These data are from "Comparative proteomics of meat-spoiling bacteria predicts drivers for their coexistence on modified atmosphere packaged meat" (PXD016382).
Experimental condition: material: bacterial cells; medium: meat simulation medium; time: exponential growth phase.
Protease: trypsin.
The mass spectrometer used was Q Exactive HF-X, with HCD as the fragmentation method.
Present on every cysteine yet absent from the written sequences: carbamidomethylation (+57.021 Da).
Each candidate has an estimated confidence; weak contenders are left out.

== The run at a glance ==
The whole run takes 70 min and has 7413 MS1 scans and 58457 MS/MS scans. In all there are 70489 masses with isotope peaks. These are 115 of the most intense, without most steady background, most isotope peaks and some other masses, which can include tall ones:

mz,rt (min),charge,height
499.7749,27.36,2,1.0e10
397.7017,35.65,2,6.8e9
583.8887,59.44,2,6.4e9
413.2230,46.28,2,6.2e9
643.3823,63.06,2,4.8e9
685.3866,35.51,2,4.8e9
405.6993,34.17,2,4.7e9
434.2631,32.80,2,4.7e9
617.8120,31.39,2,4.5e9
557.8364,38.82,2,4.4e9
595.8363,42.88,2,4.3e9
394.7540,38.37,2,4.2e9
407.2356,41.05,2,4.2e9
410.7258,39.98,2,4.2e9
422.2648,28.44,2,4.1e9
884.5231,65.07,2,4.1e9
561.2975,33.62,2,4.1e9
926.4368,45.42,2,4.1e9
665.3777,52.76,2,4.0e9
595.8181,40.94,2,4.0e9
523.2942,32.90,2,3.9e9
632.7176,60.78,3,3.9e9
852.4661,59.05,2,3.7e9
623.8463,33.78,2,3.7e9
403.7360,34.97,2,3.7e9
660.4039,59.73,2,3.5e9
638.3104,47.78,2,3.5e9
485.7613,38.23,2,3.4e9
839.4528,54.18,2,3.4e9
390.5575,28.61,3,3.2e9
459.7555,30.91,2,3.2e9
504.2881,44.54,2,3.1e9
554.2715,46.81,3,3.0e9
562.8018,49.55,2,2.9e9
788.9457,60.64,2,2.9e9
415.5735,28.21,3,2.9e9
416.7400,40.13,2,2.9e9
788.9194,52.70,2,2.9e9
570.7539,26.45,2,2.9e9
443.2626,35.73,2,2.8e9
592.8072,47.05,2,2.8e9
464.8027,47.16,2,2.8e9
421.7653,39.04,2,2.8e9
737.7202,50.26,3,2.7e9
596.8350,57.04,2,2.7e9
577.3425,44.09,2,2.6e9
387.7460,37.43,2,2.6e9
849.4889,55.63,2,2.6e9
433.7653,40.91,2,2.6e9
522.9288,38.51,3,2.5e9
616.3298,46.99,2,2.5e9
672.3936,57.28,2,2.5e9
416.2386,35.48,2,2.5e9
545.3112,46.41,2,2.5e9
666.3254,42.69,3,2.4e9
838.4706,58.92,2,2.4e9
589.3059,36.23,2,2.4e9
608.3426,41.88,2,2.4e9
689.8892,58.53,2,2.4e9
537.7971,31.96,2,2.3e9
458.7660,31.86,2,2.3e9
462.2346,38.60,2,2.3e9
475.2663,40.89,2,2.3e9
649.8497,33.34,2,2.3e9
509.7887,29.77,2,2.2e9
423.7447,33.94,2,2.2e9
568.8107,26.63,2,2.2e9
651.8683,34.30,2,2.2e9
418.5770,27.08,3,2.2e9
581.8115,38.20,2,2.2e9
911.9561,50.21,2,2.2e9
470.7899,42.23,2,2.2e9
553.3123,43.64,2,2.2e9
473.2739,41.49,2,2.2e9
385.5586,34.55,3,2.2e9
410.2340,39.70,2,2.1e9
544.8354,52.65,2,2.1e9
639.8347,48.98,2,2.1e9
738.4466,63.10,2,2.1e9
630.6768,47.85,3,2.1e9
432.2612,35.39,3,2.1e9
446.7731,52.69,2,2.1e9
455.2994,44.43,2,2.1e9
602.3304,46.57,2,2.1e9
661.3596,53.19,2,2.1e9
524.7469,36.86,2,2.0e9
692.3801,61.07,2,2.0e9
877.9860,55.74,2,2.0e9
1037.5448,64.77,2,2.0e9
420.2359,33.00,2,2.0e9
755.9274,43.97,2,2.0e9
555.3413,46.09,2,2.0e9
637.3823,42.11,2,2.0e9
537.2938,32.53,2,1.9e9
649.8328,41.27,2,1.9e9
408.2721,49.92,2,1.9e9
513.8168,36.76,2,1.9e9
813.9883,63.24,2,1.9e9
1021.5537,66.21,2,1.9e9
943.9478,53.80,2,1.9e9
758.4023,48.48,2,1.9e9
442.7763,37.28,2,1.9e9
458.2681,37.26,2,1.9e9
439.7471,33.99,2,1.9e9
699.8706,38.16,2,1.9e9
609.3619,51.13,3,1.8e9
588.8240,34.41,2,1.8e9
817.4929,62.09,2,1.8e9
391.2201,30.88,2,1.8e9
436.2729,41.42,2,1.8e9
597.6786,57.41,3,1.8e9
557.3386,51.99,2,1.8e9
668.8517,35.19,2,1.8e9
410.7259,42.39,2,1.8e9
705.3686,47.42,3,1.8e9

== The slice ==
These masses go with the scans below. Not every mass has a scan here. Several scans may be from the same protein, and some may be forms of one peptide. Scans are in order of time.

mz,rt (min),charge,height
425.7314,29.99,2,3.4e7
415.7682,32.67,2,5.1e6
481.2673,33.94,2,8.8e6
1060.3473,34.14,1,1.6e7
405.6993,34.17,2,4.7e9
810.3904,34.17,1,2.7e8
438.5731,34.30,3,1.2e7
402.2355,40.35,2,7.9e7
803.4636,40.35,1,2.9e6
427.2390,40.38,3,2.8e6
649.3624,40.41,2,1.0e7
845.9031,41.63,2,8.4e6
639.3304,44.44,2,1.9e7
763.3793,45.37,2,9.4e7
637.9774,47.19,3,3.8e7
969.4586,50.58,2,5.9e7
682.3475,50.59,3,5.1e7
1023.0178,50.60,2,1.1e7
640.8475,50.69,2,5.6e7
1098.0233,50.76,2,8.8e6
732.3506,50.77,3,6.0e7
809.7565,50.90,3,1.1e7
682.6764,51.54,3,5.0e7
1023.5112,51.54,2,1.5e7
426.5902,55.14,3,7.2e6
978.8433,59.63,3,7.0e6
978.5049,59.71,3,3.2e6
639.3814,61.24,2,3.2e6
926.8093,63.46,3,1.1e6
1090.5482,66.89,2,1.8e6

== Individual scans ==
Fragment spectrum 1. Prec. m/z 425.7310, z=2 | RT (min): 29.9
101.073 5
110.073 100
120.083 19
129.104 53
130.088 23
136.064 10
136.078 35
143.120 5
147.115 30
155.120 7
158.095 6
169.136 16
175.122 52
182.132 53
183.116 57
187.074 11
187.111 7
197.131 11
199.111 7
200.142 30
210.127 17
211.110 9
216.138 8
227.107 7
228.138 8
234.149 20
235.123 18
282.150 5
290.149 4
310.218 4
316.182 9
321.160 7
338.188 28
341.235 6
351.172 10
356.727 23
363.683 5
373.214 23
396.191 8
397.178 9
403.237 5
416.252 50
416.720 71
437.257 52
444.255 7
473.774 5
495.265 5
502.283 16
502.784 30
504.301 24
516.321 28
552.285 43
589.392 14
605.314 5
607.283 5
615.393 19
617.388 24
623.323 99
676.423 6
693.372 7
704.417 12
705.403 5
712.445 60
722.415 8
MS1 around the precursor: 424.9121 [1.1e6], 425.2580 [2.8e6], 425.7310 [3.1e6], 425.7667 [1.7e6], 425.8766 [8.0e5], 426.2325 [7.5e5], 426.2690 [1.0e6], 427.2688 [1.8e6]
Proposed sequence: QVADVYR
Chance of being right: 0.98
Other contenders: none close
Source protein: Isoleucine--tRNA ligase (ileS, A0A1D2JR27)
Peak identities: 623.323 y5; 175.122 y1; 437.257 y3; 552.285 y4; 136.078 Imm-Y; 200.142 a2; 338.188 y2; 210.127 b2-H2O; 211.110 b2-NH3; 397.178 b4-NH3; 228.138 b2; 396.191 b4-H2O; 321.160 y2-NH3; 158.095 y1-NH3; 282.150 b3-NH3; 605.314 y5-H2O; 495.265 b5-H2O; 101.073 a1
Probable co-eluting peptide: HPVLIDR (2+, m/z 425.26): 235.123 b2; 290.149 y2; 403.237 y3; 516.321 y4; 615.393 y5; 712.445 y6

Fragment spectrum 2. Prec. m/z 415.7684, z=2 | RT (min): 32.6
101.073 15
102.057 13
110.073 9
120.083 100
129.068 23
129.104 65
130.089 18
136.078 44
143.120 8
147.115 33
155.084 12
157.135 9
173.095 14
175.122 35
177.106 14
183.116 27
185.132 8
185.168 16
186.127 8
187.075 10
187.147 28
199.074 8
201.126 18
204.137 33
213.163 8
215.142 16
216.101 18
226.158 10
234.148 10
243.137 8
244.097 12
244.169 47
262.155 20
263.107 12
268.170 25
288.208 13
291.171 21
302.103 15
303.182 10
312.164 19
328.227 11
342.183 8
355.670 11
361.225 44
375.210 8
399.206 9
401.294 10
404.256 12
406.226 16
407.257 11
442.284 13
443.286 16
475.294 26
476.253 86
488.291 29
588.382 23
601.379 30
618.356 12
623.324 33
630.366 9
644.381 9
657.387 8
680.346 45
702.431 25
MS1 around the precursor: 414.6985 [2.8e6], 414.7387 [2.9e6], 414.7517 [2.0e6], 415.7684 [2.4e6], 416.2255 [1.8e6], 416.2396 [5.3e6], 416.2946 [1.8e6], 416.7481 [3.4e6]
Proposed sequence: KTLLMPK
Chance of being right: 0.90
Other contenders: none close
Source protein: Isoleucine--tRNA ligase (ileS, A0A1D2JR27)
Peak identities: 129.104 y1-H2O; 244.169 y2; 147.115 y1; 601.379 y5; 488.291 y4; 702.431 y6; 130.089 y1-NH3; 407.257 precursor-NH3^2; 226.158 y2-H2O; 375.210 y3

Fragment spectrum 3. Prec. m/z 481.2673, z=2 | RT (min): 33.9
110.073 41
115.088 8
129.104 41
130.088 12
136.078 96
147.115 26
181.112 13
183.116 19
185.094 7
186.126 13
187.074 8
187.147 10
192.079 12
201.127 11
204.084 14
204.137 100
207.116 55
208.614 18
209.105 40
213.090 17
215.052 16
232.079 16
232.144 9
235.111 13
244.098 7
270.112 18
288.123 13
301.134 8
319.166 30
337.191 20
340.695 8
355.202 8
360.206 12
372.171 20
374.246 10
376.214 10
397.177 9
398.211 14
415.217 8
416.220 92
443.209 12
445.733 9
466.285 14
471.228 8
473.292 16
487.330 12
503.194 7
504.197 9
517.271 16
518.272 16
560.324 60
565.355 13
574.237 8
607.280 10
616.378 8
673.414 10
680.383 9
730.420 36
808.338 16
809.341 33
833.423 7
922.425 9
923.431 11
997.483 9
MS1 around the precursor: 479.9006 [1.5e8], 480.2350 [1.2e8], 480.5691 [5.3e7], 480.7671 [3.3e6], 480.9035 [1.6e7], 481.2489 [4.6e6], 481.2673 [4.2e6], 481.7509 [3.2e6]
Proposed sequence: (-17.03)-QVADVYRK
Chance of being right: 0.99
Other contenders: none close
Source protein: Isoleucine--tRNA ligase (ileS, A0A1D2JR27)
Peak identities: 136.078 Imm-Y; 129.104 y1-H2O; 147.115 y1; 183.116 a2; 466.285 y3; 565.355 y4; 130.088 y1-NH3; 376.214 y6^2; 680.383 y5; 397.177 b4; 340.695 y5^2
Probable co-eluting peptide: AYAHYSDLTPDGK (3+, m/z 479.90): 204.137 y2; 235.111 b2; 319.166 y3; 416.220 y4; 443.209 b4; 517.271 y5; 808.338 b7

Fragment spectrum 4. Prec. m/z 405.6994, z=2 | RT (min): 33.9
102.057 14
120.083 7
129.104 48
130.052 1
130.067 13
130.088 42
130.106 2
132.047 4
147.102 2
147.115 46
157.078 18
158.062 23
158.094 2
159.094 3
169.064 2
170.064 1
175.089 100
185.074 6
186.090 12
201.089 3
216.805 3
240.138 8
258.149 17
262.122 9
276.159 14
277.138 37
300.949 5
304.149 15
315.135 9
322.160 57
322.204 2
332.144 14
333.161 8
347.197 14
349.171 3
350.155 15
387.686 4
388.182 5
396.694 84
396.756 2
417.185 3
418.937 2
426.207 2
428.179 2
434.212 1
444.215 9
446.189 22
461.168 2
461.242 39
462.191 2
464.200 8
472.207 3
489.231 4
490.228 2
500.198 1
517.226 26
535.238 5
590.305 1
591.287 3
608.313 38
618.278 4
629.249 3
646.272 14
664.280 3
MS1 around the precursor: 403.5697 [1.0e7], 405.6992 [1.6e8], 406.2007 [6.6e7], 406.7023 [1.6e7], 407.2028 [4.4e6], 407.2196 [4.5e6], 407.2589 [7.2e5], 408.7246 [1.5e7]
Proposed sequence: FGQMAEK
Chance of being right: 0.90
Other contenders: none close
Source protein: Isoleucine--tRNA ligase (ileS, A0A1D2JR27)
Peak identities: 396.694 precursor-H2O^2; 129.104 y1-H2O; 147.115 y1; 130.088 y1-NH3; 517.226 b5-H2O; 446.189 b4-H2O; 258.149 y2-H2O; 347.197 y3; 102.057 Imm-E; 646.272 b6-H2O; 276.159 y2; 333.161 b3; 464.200 b4; 120.083 Imm-F; 535.238 b5; 664.280 b6

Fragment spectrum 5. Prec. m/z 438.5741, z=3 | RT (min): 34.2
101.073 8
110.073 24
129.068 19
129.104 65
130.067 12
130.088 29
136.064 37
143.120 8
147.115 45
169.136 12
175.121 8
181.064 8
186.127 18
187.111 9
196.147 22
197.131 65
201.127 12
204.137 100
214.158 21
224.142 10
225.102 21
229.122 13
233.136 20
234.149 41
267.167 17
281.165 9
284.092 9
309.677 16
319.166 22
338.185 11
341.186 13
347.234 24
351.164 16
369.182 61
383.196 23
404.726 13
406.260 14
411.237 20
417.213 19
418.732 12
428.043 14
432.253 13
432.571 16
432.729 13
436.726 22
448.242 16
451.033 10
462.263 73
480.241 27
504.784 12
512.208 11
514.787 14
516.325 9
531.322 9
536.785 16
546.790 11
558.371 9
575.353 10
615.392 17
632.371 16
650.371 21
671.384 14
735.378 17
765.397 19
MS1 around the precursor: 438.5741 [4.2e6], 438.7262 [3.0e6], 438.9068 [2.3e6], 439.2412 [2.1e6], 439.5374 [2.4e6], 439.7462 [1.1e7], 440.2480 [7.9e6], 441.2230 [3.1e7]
Proposed sequence: QILSHGM(+15.99)VLDGK
Chance of being right: 0.99
Other contenders: none close
Source protein: Isoleucine--tRNA ligase (ileS, A0A1D2JR27)
Peak identities: 204.137 y2; 129.104 y1-H2O; 147.115 y1; 130.088 y1-NH3; 480.241 y9^2; 110.073 Imm-H; 383.196 b7-H2O^2; 319.166 y3; 436.726 y8^2; 214.158 a2; 186.127 y2-H2O; 735.378 y7; 309.677 b6-H2O^2; 432.571 precursor-H2O^3; 448.242 y9-CH4SO^2; 536.785 y10^2; 671.384 y7-CH4SO; 432.253 y4; 404.726 y8-CH4SO^2; 432.729 b8-H2O^2; 504.784 y10-CH4SO^2; 546.790 b10-H2O^2; 338.185 internal-LSH; 224.142 b2-H2O; 531.322 y5; 187.111 y2-NH3; 281.165 b5-H2O^2; 101.073 a1

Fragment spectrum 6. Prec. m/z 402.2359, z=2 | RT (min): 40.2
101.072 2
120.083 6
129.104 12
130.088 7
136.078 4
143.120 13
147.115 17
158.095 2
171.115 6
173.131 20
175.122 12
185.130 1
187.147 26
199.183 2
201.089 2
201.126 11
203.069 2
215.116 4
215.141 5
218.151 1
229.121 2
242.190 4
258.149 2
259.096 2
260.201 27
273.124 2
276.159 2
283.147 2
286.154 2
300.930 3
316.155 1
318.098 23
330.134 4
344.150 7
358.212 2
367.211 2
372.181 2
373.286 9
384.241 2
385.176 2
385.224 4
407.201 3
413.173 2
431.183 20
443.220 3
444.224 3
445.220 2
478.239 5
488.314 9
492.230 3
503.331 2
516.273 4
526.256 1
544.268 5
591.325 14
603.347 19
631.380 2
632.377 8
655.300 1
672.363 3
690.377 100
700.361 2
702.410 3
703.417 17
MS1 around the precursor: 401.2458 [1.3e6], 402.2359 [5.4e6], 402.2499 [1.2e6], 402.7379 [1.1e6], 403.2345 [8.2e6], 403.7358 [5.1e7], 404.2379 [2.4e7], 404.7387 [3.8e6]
Proposed sequence: ISDDILK
Chance of being right: 0.99
Other contenders: none close
Source protein: Isoleucine--tRNA ligase (ileS, A0A1D2JR27)
Peak identities: 690.377 y6; 260.201 y2; 318.098 internal-SDD; 431.183 b4; 173.131 a2; 603.347 y5; 147.115 y1; 129.104 y1-H2O; 201.126 b2; 488.314 y4; 373.286 y3; 344.150 internal-DDI; 130.088 y1-NH3; 544.268 b5; 242.190 y2-H2O; 516.273 a5; 672.363 y6-H2O; 413.173 b4-H2O; 229.121 internal-DI; 203.069 internal-SD; 316.155 b3; 526.256 b5-H2O

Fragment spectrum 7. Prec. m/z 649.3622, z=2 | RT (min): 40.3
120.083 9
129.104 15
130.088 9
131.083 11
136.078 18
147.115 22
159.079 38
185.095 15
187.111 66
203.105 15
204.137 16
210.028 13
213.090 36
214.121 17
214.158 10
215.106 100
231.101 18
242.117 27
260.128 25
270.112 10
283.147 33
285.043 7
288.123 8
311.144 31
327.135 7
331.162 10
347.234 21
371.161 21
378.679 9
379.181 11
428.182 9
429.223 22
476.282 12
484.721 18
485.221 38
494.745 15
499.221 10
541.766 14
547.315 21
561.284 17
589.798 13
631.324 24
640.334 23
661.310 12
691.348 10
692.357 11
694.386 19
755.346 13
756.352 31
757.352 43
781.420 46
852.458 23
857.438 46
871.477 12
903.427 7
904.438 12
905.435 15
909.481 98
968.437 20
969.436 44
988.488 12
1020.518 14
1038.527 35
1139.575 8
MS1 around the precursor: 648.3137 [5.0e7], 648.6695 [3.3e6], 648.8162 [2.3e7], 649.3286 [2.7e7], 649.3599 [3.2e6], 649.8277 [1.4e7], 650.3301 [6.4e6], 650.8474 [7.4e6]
Proposed sequence: QILSHGMVLDGK
Chance of being right: 0.45
Other contenders: none close
Source protein: Isoleucine--tRNA ligase (ileS, A0A1D2JR27), if the peptide is right
Peak identities: 187.111 y2-NH3; 1038.527 y10-H2O; 640.334 precursor-H2O^2; 147.115 y1; 204.137 y2; 214.158 a2; 130.088 y1-NH3

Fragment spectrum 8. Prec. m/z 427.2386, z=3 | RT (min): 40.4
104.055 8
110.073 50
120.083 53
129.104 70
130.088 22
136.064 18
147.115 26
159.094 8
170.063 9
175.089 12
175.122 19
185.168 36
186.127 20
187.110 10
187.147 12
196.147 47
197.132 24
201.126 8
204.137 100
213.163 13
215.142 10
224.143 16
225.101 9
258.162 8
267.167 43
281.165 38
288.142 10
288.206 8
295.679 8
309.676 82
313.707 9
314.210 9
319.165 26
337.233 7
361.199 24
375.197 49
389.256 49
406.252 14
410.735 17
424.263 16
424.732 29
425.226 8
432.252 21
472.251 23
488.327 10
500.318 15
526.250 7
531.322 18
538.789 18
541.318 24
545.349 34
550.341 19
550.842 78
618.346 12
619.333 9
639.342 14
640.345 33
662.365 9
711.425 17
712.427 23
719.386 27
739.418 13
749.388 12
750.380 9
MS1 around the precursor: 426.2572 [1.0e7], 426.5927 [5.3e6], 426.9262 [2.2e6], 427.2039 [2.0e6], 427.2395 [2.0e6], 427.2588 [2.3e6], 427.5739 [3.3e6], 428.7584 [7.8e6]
Against scan 5, this peptide measures about 34.01 Da lighter. Recurring here: scan 5's y1, y2, y3, y4 and y5.
Proposed sequence: QILS(-18.01)HGMVLDGK
Chance of being right: 0.75
Other contenders: none close
Source protein: Isoleucine--tRNA ligase (ileS, A0A1D2JR27), if the peptide is right
Peak identities: 204.137 y2; 309.676 b6^2; 129.104 y1-H2O; 110.073 Imm-H; 375.197 b7^2; 281.165 b5^2; 185.168 internal-VL-CO; 424.732 b8^2; 719.386 y7; 319.165 y3; 147.115 y1; 130.088 y1-NH3; 432.252 y4; 186.127 y2-H2O; 531.322 y5; 538.789 b10^2; 224.143 b2-H2O; 424.263 b4; 406.252 b4-H2O; 213.163 internal-VL; 618.346 b6; 749.388 b7; 288.142 internal-GMV; 187.110 y2-NH3; 662.365 y6; 104.055 Imm-M

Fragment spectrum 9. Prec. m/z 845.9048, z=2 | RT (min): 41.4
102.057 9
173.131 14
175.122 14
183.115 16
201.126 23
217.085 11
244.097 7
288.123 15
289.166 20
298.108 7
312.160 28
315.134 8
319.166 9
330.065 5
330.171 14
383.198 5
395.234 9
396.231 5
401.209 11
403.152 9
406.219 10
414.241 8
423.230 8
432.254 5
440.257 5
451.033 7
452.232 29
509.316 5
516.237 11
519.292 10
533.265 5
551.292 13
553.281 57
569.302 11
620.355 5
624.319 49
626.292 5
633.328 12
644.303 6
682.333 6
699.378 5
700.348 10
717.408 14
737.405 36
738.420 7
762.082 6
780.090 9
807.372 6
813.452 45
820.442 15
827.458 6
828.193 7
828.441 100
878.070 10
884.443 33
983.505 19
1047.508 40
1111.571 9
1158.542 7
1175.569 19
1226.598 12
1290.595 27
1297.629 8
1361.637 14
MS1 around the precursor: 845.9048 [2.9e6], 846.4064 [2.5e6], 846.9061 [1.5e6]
Proposed sequence: LSEADQYM(+15.99)LATYNR
Chance of being right: 0.99
Other contenders: none close
Source protein: Isoleucine--tRNA ligase (ileS, A0A1D2JR27)
Peak identities: 553.281 y4; 624.319 y5; 1047.508 y8; 737.405 y6; 884.443 y7; 452.232 y3; 312.160 b3-H2O; 1290.595 y10; 201.126 b2; 289.166 y2; 983.505 y8-CH4SO; 1175.569 y9; 183.115 b2-H2O; 288.123 internal-SEA; 820.442 y7-CH4SO; 330.171 b3; 1361.637 y11; 173.131 a2; 175.122 y1; 1226.598 y10-CH4SO; 217.085 internal-SE; 516.237 b5; 401.209 b4; 102.057 Imm-E; 403.152 internal-SEAD; 1111.571 y9-CH4SO; 315.134 internal-ADQ; 1297.629 y11-CH4SO; 1158.542 y9-NH3; 244.097 internal-DQ; 644.303 b6; 626.292 b6-H2O; 383.198 b4-H2O

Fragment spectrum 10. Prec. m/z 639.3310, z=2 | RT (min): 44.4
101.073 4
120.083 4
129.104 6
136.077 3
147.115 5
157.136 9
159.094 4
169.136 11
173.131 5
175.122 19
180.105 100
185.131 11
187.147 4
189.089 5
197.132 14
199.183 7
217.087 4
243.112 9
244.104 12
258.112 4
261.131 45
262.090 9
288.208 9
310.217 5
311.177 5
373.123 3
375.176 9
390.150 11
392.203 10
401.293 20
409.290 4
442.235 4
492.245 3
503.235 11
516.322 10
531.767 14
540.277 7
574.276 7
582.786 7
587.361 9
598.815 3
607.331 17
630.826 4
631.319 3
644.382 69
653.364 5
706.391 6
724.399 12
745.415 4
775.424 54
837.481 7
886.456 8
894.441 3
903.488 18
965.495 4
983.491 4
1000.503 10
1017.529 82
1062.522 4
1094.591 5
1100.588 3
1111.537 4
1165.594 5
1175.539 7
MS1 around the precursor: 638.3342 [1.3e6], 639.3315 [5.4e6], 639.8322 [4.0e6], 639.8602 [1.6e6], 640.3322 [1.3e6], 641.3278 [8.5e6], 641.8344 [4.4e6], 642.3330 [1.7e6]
Proposed sequence: IM(+15.99)NQMGADILR
Chance of being right: 0.99
Other contenders: none close
Source protein: Isoleucine--tRNA ligase (ileS, A0A1D2JR27)
Peak identities: 1017.529 y9; 644.382 y6; 775.424 y7; 261.131 b2; 401.293 y3; 175.122 y1; 903.488 y8; 607.331 precursor-CH4SO^2; 197.132 b2-CH4SO; 503.235 b4; 390.150 internal-M(+15.99)NQ; 516.322 y4; 1000.503 y9-NH3; 288.208 y2; 587.361 y5; 243.112 internal-NQ; 375.176 b3; 262.090 internal-M(+15.99)N; 886.456 y8-NH3; 574.276 y10-NH3^2; 582.786 y10^2; 311.177 b3-CH4SO; 101.073 Imm-Q

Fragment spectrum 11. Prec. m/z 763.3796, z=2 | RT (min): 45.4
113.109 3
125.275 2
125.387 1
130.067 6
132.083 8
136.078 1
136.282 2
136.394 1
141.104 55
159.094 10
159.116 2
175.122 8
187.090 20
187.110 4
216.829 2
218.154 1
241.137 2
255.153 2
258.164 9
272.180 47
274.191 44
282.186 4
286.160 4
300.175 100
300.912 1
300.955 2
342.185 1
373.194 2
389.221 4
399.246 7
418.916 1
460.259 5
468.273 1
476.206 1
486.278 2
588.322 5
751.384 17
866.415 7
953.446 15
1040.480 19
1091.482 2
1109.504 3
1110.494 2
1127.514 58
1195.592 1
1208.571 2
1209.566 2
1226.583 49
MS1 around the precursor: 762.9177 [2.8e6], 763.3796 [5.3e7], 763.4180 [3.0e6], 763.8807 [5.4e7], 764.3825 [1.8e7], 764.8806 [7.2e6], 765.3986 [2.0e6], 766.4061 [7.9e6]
Proposed sequence: LWVSSSDYQADVR
Chance of being right: 0.99
Other contenders: none close
Source protein: Isoleucine--tRNA ligase (ileS, A0A1D2JR27)
Peak identities: 300.175 b2; 1127.514 y10; 1226.583 y11; 272.180 a2; 274.191 y2; 1040.480 y9; 751.384 y6; 953.446 y8; 159.094 Imm-W; 258.164 internal-WV-CO; 175.122 y1; 399.246 b3; 866.415 y7; 460.259 y4; 588.322 y5; 389.221 y3; 286.160 internal-WV; 187.110 internal-VS; 1109.504 y10-H2O; 1110.494 y10-NH3; 1209.566 y11-NH3; 1208.571 y11-H2O; 373.194 internal-WVS; 486.278 b4; 159.116 internal-VS-CO; 136.078 Imm-Y; 468.273 b4-H2O

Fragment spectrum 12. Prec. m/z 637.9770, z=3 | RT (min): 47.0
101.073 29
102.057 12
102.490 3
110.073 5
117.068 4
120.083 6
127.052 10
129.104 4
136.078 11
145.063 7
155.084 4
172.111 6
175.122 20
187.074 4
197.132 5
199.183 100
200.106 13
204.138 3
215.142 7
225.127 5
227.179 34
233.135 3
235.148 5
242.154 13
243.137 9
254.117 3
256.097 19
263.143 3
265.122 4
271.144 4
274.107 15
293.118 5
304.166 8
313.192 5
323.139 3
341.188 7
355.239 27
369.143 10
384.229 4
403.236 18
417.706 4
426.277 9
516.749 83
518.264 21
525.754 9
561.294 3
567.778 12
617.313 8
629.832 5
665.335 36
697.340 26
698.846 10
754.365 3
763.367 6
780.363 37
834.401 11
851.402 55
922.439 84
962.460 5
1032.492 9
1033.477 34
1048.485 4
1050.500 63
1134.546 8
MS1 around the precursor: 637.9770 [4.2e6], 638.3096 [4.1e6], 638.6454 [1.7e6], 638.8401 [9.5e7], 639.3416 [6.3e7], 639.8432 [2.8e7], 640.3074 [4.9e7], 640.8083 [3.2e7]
Proposed sequence: GSELEYVTAQHPFYDR
Chance of being right: 0.99
Other contenders: none close
Source protein: Isoleucine--tRNA ligase (ileS, A0A1D2JR27)
Peak identities: 101.073 Imm-Q; 697.340 y5; 175.122 y1; 256.097 b3-H2O; 274.107 b3; 567.778 y9^2; 102.057 Imm-E; 834.401 y6; 136.078 Imm-Y; 127.052 b2-H2O; 698.846 y11^2; 1134.546 y9; 617.313 y10^2; 145.063 b2; 763.367 y12^2; 120.083 Imm-F; 110.073 Imm-H; 962.460 y7; 117.068 a2; 417.706 y6^2; 754.365 y12-H2O^2
Probable co-eluting peptide: LIQAADFDVER (2+, m/z 638.84): 227.179 b2; 304.166 y2; 355.239 b3; 403.236 y3; 426.277 b4; 518.264 y4; 665.335 y5; 780.363 y6; 851.402 y7; 922.439 y8; 1050.500 y9

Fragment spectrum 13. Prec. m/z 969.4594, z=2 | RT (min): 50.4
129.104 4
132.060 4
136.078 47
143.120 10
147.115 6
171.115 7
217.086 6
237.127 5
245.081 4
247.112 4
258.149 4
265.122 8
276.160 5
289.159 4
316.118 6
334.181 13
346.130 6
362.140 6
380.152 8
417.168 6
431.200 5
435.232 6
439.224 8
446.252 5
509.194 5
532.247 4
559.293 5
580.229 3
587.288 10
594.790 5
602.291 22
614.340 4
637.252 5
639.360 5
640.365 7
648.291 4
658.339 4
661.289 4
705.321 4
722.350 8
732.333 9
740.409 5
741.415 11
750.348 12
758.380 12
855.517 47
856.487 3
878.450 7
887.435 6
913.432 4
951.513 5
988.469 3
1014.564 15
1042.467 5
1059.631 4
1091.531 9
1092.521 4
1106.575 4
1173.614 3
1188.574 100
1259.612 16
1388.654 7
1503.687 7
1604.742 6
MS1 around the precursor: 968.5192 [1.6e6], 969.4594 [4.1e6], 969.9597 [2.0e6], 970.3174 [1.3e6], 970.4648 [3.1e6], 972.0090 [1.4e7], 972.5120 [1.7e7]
Proposed sequence: GIYTDEAPGFEGVYYEK
Chance of being right: 0.99
Other contenders: none close
Source protein: Isoleucine--tRNA ligase (ileS, A0A1D2JR27)
Peak identities: 1188.574 y10; 136.078 Imm-Y; 602.291 y4; 1259.612 y11; 334.181 b3; 750.348 b7; 758.380 y6; 143.120 a2; 587.288 internal-PGFEGV; 1091.531 y9; 732.333 b7-H2O; 265.122 internal-YT; 380.152 internal-YTD; 722.350 a7; 439.224 y3; 1503.687 y13; 1388.654 y12; 171.115 b2; 316.118 internal-DEA; 147.115 y1; 1604.742 y14; 217.086 internal-TD; 887.435 y7; 435.232 b4; 362.140 internal-YTD-H2O; 417.168 internal-TDEA; 346.130 internal-TDE; 237.127 internal-YT-CO; 276.160 y2; 594.790 y10^2; 431.200 internal-PGFE; 509.194 internal-YTDE; 661.289 b6-H2O; 129.104 y1-H2O; 532.247 b5-H2O; 247.112 internal-YT-H2O; 245.081 internal-DE; 258.149 y2-H2O

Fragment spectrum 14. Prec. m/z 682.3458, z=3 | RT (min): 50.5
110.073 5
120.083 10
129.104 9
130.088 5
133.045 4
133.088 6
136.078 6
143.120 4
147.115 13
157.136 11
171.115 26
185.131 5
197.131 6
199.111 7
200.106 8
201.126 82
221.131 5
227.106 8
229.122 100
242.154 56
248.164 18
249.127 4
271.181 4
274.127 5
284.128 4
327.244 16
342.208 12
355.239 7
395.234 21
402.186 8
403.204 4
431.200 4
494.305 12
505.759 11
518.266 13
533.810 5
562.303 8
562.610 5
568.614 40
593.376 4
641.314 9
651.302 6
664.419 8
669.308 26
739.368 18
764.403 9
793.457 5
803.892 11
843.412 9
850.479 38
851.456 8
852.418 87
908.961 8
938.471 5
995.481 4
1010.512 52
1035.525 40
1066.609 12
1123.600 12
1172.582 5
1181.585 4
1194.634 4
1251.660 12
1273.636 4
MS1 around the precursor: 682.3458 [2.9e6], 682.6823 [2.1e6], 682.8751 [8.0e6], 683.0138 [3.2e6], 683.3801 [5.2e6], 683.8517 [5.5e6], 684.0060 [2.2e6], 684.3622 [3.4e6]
Proposed sequence: DLLPEGFTHPSSPNGTFTK
Chance of being right: 0.99
Other contenders: none close
Source protein: Isoleucine--tRNA ligase (ileS, A0A1D2JR27)
Peak identities: 229.122 b2; 852.418 y16^2; 201.126 a2; 1010.512 b9; 1035.525 y10; 568.614 y16^3; 669.308 internal-PEGFTH; 395.234 y3; 248.164 y2; 739.368 y14^2; 518.266 y10^2; 147.115 y1; 342.208 b3; 803.892 y15^2; 505.759 b9^2; 120.083 Imm-F; 843.412 y16-H2O^2; 129.104 y1-H2O; 641.314 b12^2; 764.403 y7; 908.961 y17^2; 227.106 internal-PE; 199.111 internal-PE-CO; 938.471 y9; 1172.582 y11; 130.088 y1-NH3; 221.131 internal-FT-CO; 110.073 Imm-H; 284.128 internal-PEG; 431.200 internal-PEGF; 249.127 internal-FT; 1273.636 y12
Probable co-eluting peptide: IGALCGEAVVFTK (2+, m/z 682.88): 171.115 b2; 242.154 b3; 355.239 b4; 494.305 y4; 593.376 y5; 793.457 y7; 850.479 y8; 1123.600 y10; 1194.634 y11; 1251.660 y12

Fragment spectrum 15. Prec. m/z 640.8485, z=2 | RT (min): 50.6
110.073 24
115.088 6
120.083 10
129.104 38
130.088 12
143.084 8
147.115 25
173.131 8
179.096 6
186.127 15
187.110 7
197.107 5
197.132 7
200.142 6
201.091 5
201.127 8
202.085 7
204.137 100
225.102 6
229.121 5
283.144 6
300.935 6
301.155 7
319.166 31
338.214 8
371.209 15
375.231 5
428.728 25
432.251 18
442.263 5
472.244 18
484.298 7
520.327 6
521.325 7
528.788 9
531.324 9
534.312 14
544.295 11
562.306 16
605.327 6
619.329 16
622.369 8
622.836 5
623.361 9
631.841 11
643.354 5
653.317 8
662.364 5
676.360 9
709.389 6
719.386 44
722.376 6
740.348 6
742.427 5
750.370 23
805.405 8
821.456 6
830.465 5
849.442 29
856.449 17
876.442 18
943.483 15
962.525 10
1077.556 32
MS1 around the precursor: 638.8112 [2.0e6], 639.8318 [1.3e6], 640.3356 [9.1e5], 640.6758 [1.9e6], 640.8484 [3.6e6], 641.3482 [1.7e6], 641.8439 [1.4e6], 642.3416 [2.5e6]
Relative to scan 5, the neutral mass is about 33.02 Da lighter. Shared peaks include that scan's y1, y2, y3, y4 and y5.
Proposed sequence: (-17.03)-QILSHGMVLDGK
Chance of being right: 0.99
Other contenders: none close
Source protein: Isoleucine--tRNA ligase (ileS, A0A1D2JR27)
Peak identities: 204.137 y2; 719.386 y7; 129.104 y1-H2O; 1077.556 b10; 319.166 y3; 849.442 b8; 147.115 y1; 428.728 y8^2; 110.073 Imm-H; 750.370 b7; 472.244 y9^2; 432.251 y4; 856.449 y8; 619.329 b6; 562.306 b5; 943.483 y9; 186.127 y2-H2O; 534.312 a5; 130.088 y1-NH3; 631.841 precursor-H2O^2; 544.295 b5-H2O; 962.525 b9; 528.788 y10^2; 531.324 y5; 201.127 internal-LS; 338.214 b3; 173.131 internal-LS-CO; 197.132 a2; 187.110 y2-NH3; 301.155 y3-H2O; 722.376 a7; 225.102 internal-SH; 662.364 y6; 197.107 internal-SH-CO; 229.121 internal-LD

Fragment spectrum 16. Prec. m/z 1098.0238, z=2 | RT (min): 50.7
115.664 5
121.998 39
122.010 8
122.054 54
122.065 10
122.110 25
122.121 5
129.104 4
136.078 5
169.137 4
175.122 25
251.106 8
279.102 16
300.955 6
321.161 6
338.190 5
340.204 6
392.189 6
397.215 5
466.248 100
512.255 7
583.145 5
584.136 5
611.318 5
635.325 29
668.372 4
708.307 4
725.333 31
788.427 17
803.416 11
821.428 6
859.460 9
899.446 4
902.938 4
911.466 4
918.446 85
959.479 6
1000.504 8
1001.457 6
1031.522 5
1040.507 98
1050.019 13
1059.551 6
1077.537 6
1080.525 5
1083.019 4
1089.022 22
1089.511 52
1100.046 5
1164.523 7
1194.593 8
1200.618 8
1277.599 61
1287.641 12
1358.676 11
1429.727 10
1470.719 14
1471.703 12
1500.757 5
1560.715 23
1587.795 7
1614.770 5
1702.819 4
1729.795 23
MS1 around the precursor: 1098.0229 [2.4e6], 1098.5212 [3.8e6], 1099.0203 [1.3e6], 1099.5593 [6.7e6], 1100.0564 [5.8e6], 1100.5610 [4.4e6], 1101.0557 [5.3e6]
Proposed sequence: DYLSRPADLYFEGSDQYR
Chance of being right: 0.99
Other contenders: none close
Source protein: Isoleucine--tRNA ligase (ileS, A0A1D2JR27)
Peak identities: 466.248 y3; 1040.507 y17^2; 918.446 b8; 1277.599 y10; 1089.511 precursor-NH3^2; 725.333 y6; 635.325 b5; 175.122 y1; 1729.795 b15; 1560.715 y13; 1089.022 precursor-H2O^2; 279.102 b2; 1470.719 b12; 803.416 b7; 251.106 a2; 1194.593 b10; 1164.523 y9; 321.161 y2-NH3; 392.189 b3; 397.215 internal-PADL; 136.078 Imm-Y; 338.190 y2; 1031.522 b9; 1614.770 b14; 708.307 y6-NH3

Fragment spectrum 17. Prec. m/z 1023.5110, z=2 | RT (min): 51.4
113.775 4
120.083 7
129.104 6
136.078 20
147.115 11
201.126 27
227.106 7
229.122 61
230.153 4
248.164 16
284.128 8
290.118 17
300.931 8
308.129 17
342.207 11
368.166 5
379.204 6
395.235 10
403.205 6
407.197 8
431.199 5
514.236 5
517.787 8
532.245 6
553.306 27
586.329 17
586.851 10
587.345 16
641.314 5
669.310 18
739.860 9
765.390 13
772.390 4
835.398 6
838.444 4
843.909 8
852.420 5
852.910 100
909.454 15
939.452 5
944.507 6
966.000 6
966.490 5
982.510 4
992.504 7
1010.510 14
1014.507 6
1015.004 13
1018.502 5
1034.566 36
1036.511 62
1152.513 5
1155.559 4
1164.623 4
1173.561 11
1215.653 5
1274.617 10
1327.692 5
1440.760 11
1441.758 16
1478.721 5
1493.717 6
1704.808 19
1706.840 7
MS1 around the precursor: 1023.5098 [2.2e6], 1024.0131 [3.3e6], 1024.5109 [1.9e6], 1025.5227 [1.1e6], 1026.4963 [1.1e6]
Compared with scan 14, this peptide measures about 0.99 Da heavier. Shared peaks include scan 14's b2, b3, b9, b12^2, y1, y2 and y3. Shifted by that mass: scan 14's y7 to 765.390, y9 to 939.452, y10 to 1036.511, y11 to 1173.561, y12 to 1274.617.
Proposed sequence: DLLPEGFTHPSSPN(+0.98)GTFTK
Chance of being right: 0.99
Other contenders: none close
Source protein: Isoleucine--tRNA ligase (ileS, A0A1D2JR27)
Peak identities: 852.910 y16^2; 1036.511 y10; 229.122 b2; 201.126 a2; 553.306 y5; 1704.808 y16; 669.310 internal-PEGFTH; 248.164 y2; 909.454 y17^2; 1010.510 b9; 1015.004 precursor-NH3^2; 765.390 y7; 1173.561 y11; 147.115 y1; 342.207 b3; 395.235 y3; 1274.617 y12; 739.860 y14^2; 284.128 internal-PEG; 407.197 internal-GTFT; 843.909 y16-H2O^2; 227.106 internal-PE; 992.504 b9-H2O; 120.083 Imm-F; 1014.507 precursor-H2O^2; 129.104 y1-H2O; 966.000 y18^2; 532.245 internal-PEGFT; 835.398 y8-NH3; 1493.717 b14; 852.420 y8; 1478.721 y14; 431.199 internal-PEGF; 641.314 b12^2; 1018.502 y10-H2O; 939.452 y9; 982.510 a9; 230.153 y2-H2O; 1155.559 y11-H2O

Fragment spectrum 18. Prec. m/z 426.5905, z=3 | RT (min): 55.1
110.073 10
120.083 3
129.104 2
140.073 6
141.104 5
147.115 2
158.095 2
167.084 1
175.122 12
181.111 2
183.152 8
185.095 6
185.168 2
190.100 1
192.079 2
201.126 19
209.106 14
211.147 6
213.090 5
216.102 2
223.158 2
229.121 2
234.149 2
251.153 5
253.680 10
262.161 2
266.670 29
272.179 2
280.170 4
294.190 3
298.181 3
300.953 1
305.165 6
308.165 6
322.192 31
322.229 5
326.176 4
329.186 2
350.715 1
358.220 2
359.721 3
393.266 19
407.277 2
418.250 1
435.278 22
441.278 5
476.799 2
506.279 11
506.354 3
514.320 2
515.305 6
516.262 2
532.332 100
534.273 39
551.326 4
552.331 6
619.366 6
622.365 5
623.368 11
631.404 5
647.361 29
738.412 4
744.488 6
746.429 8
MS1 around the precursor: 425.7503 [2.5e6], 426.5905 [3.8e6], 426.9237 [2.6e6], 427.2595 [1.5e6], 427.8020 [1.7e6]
Proposed sequence: (-18.01)-ETIAHLVPLFR
Chance of being right: 0.75
Other contenders: none close
Source protein: Isoleucine--tRNA ligase (ileS, A0A1D2JR27), if the peptide is right
Peak identities: 532.332 y4; 534.273 b5; 322.192 y2; 647.361 b6; 266.670 y4^2; 435.278 y3; 209.106 internal-AH; 175.122 y1; 506.279 a5; 110.073 Imm-H; 183.152 internal-PL-CO; 746.429 b7; 185.095 a2; 305.165 y2-NH3; 515.305 y4-NH3; 744.488 y6; 211.147 internal-PL; 619.366 a6; 308.165 b3-H2O; 251.153 internal-HL; 631.404 y5; 213.090 b2; 441.278 y7^2; 326.176 b3; 298.181 a3; 120.083 Imm-F; 476.799 y8^2; 158.095 y1-NH3; 223.158 internal-HL-CO; 181.111 internal-AH-CO; 358.220 internal-PLF; 514.320 y4-H2O; 516.262 b5-H2O; 418.250 y3-NH3

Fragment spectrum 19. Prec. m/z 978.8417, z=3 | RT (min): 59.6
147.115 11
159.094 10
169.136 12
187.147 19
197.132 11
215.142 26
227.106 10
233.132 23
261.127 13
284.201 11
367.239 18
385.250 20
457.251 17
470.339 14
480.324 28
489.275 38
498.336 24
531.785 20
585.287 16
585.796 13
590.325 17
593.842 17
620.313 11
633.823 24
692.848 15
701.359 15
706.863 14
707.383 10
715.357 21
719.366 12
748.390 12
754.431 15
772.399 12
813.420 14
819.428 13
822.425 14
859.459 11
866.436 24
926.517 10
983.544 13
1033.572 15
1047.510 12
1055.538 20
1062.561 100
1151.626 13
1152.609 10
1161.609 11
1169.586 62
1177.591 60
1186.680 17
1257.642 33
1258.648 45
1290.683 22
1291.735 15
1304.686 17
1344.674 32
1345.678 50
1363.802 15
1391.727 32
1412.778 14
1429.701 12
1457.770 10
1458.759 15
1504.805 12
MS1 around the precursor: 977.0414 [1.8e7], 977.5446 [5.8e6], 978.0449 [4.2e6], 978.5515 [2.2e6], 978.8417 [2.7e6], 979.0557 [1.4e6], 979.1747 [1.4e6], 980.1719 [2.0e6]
Proposed sequence: RLGVQAEWDNPYITLDPVFESNEIK picked at isotope +1
Chance of being right: 0.99
Other contenders: none close
Source protein: Isoleucine--tRNA ligase (ileS, A0A1D2JR27)
Peak identities: 1062.561 y9; 1169.586 b10; 1177.591 y10; 1391.727 y12; 215.142 internal-IT; 633.823 b11^2; 866.436 y7; 233.132 internal-PY-CO; 1290.683 y11; 715.357 b12^2; 531.785 y9^2; 1055.538 b9; 187.147 internal-IT-CO; 590.325 y5; 754.431 b7; 701.359 y6-H2O; 813.420 b14-H2O^2; 822.425 b14^2; 261.127 internal-PY; 169.136 internal-PV-CO; 719.366 y6; 1429.701 b12; 1504.805 y13; 147.115 y1; 197.132 internal-PV; 159.094 Imm-W

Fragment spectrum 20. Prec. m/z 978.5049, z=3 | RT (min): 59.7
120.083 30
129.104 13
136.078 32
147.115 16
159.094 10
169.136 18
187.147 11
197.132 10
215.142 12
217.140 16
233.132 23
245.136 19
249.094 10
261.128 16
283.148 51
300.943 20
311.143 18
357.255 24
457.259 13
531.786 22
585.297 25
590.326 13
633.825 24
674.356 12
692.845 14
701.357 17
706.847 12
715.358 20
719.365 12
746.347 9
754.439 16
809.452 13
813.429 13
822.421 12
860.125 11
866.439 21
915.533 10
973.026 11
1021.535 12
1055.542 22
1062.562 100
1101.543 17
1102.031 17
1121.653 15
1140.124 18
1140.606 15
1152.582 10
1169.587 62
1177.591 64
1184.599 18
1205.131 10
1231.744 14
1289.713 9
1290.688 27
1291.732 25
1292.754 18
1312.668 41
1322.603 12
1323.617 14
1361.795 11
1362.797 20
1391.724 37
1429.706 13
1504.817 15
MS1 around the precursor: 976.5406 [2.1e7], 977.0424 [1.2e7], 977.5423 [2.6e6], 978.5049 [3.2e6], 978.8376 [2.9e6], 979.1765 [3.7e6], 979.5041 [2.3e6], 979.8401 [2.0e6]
Proposed sequence: RLGVQAEWDNPYITLDPVFESNEIK
Chance of being right: 0.99
Other contenders: none close
Source protein: Isoleucine--tRNA ligase (ileS, A0A1D2JR27)
Peak identities: 1062.562 y9; 1177.591 y10; 1169.587 b10; 1391.724 y12; 136.078 Imm-Y; 120.083 Imm-F; 1290.688 y11; 585.297 b10^2; 633.825 b11^2; 233.132 internal-PY-CO; 531.786 y9^2; 1055.542 b9; 866.439 y7; 715.358 b12^2; 169.136 internal-PV-CO; 701.357 y6-H2O; 261.128 internal-PY; 754.439 b7; 147.115 y1; 1504.817 y13; 1429.706 b12; 590.326 y5; 129.104 y1-H2O; 822.421 b14^2; 706.847 b12-NH3^2; 719.365 y6; 215.142 internal-IT; 187.147 internal-IT-CO; 197.132 internal-PV; 159.094 Imm-W

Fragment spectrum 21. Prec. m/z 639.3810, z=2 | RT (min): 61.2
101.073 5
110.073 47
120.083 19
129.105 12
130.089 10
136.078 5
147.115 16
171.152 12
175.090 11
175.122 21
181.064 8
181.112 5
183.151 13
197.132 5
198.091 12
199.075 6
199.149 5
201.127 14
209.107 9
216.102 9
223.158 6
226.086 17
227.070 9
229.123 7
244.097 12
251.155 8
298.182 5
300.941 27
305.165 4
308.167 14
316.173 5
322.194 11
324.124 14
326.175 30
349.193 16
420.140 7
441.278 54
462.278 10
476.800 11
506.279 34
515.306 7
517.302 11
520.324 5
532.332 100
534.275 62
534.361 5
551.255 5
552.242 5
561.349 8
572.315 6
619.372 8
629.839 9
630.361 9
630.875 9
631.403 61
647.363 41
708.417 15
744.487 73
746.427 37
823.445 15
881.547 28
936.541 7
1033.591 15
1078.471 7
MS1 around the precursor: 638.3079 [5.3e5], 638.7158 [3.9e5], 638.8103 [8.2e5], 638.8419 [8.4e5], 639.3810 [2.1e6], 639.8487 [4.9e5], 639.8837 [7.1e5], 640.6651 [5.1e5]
Proposed sequence: (-18.01)-ETIAHLVPLFR
Chance of being right: 0.75
Other contenders: none close
Source protein: Isoleucine--tRNA ligase (ileS, A0A1D2JR27), if the peptide is right
Peak identities: 532.332 y4; 744.487 y6; 534.275 b5; 631.403 y5; 441.278 y7^2; 110.073 Imm-H; 647.363 b6; 746.427 b7; 506.279 a5; 326.175 b3; 881.547 y7; 175.122 y1; 120.083 Imm-F; 308.167 b3-H2O; 476.800 y8^2; 322.194 y2; 630.875 precursor-NH3^2; 209.107 internal-AH; 251.155 internal-HL; 515.306 y4-NH3; 223.158 internal-HL-CO; 181.112 internal-AH-CO; 298.182 a3; 197.132 internal-VP; 305.165 y2-NH3

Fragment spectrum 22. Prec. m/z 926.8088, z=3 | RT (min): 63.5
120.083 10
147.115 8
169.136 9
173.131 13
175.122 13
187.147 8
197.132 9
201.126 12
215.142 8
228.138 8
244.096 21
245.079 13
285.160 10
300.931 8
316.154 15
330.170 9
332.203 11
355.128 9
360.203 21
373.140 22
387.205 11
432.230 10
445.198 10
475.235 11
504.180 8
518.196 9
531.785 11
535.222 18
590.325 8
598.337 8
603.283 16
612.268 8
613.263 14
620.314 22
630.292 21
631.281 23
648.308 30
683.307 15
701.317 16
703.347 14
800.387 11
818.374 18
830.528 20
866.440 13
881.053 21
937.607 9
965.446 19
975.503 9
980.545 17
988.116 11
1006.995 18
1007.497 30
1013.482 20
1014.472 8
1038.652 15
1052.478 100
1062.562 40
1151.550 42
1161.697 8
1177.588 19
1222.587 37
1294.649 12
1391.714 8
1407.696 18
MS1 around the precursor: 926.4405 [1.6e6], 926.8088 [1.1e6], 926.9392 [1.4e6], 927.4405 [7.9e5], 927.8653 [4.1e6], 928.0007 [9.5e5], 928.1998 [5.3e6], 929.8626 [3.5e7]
Proposed sequence: LGVQAEWDNPYITLDPVFESNEIK picked at isotope +1
Chance of being right: 0.85
Other contenders: none close
Source protein: Isoleucine--tRNA ligase (ileS, A0A1D2JR27)
Peak identities: 1062.562 y9; 1013.482 b9; 1177.588 y10; 866.440 y7; 531.785 y9^2; 120.083 Imm-F; 598.337 b6; 147.115 y1; 1391.714 y12; 590.325 y5

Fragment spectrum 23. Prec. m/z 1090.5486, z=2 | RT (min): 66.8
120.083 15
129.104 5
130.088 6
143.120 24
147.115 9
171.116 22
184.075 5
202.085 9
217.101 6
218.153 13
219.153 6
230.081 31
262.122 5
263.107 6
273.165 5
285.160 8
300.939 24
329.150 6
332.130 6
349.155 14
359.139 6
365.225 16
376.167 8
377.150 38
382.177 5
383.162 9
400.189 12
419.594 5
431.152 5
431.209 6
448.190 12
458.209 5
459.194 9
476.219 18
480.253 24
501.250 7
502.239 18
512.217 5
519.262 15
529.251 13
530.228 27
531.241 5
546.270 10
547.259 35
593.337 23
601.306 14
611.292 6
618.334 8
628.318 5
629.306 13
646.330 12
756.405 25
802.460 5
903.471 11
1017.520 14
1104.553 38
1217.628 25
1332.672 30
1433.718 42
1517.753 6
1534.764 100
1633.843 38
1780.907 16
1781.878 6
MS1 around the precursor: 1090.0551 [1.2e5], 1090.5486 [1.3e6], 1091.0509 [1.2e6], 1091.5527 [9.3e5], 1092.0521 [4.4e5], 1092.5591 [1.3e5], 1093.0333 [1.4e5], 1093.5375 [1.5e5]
Proposed sequence: AVNN(+0.98)FVTTDLSNFYLDFAK
Chance of being right: 0.65
Other contenders: AVN(+0.98)NFVTTDLSNFYLDFAK [0.30]
Localization is not certain.
Source protein: Isoleucine--tRNA ligase (ileS, A0A1D2JR27)
Peak identities (best match): 1534.764 y13; 1433.718 y12; 1104.553 y9; 377.150 internal-NN(+0.98)F; 1633.843 y14; 547.259 b5; 230.081 internal-NN(+0.98); 1332.672 y11; 530.228 b5-NH3; 756.405 y6; 143.120 a2; 480.253 y4; 593.337 y5; 171.116 b2; 476.219 internal-VNN(+0.98)F; 365.225 y3; 1780.907 y15; 120.083 Imm-F; 519.262 a5; 1017.520 y8; 349.155 internal-SNF; 629.306 b6-NH3; 529.251 b5-H2O; 218.153 y2; 400.189 b4; 646.330 b6; 903.471 y7; 202.085 internal-SN; 383.162 b4-NH3; 147.115 y1; 285.160 b3; 618.334 a6; 1517.753 y13-NH3; 329.150 internal-VNN(+0.98); 130.088 y1-NH3; 263.107 internal-N(+0.98)F; 184.075 internal-SN-H2O; 262.122 internal-NF; 129.104 y1-H2O; 628.318 b6-H2O; 382.177 b4-H2O

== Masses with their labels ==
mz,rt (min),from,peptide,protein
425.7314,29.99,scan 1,QVADVYR,ileS
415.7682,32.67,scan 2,KTLLMPK,ileS
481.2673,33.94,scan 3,(-17.03)-QVADVYRK,ileS
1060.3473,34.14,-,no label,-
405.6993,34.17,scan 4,FGQMAEK,ileS
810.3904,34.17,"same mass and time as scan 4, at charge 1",FGQMAEK,ileS
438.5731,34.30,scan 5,QILSHGM(+15.99)VLDGK,ileS
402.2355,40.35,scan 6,ISDDILK,ileS
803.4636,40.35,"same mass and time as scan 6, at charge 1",ISDDILK,ileS
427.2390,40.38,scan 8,QILS(-18.01)HGMVLDGK (uncertain),"ileS, if the peptide is right"
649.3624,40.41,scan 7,QILSHGMVLDGK (only a guess),"ileS, if the peptide is right"
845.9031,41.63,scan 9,LSEADQYM(+15.99)LATYNR,ileS
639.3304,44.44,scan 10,IM(+15.99)NQMGADILR,ileS
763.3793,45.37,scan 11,LWVSSSDYQADVR,ileS
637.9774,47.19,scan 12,GSELEYVTAQHPFYDR,ileS
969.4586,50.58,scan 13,GIYTDEAPGFEGVYYEK,ileS
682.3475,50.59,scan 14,DLLPEGFTHPSSPNGTFTK,ileS
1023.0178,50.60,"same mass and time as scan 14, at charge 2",DLLPEGFTHPSSPNGTFTK,ileS
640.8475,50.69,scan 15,(-17.03)-QILSHGMVLDGK,ileS
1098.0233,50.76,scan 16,DYLSRPADLYFEGSDQYR,ileS
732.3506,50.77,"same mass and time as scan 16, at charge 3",DYLSRPADLYFEGSDQYR,ileS
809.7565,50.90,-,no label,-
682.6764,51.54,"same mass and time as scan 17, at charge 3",DLLPEGFTHPSSPN(+0.98)GTFTK,ileS
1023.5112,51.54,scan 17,DLLPEGFTHPSSPN(+0.98)GTFTK,ileS
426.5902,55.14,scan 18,(-18.01)-ETIAHLVPLFR (uncertain),"ileS, if the peptide is right"
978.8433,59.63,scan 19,RLGVQAEWDNPYITLDPVFESNEIK picked at isotope +1,ileS
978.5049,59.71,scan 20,RLGVQAEWDNPYITLDPVFESNEIK,ileS
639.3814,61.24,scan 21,(-18.01)-ETIAHLVPLFR (uncertain),"ileS, if the peptide is right"
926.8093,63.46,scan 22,LGVQAEWDNPYITLDPVFESNEIK picked at isotope +1,ileS
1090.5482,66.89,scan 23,AVNN(+0.98)FVTTDLSNFYLDFAK (site uncertain),ileS

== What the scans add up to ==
- Scans 1, 2, 3, 4, 5, 6, 9, 10, 11, 12, 13, 14, 15, 16, 17, 19, 20, 22 and 23: 16 peptides of Isoleucine--tRNA ligase (ileS, A0A1D2JR27). These scans cover residues 5-11, 141-165, 167-173, 288-303, 351-367, 500-518, 541-558, 579-590, 607-645, 672-685 and 705-723 of its 926 residues. Scans 7, 8, 18 and 21 may belong here too.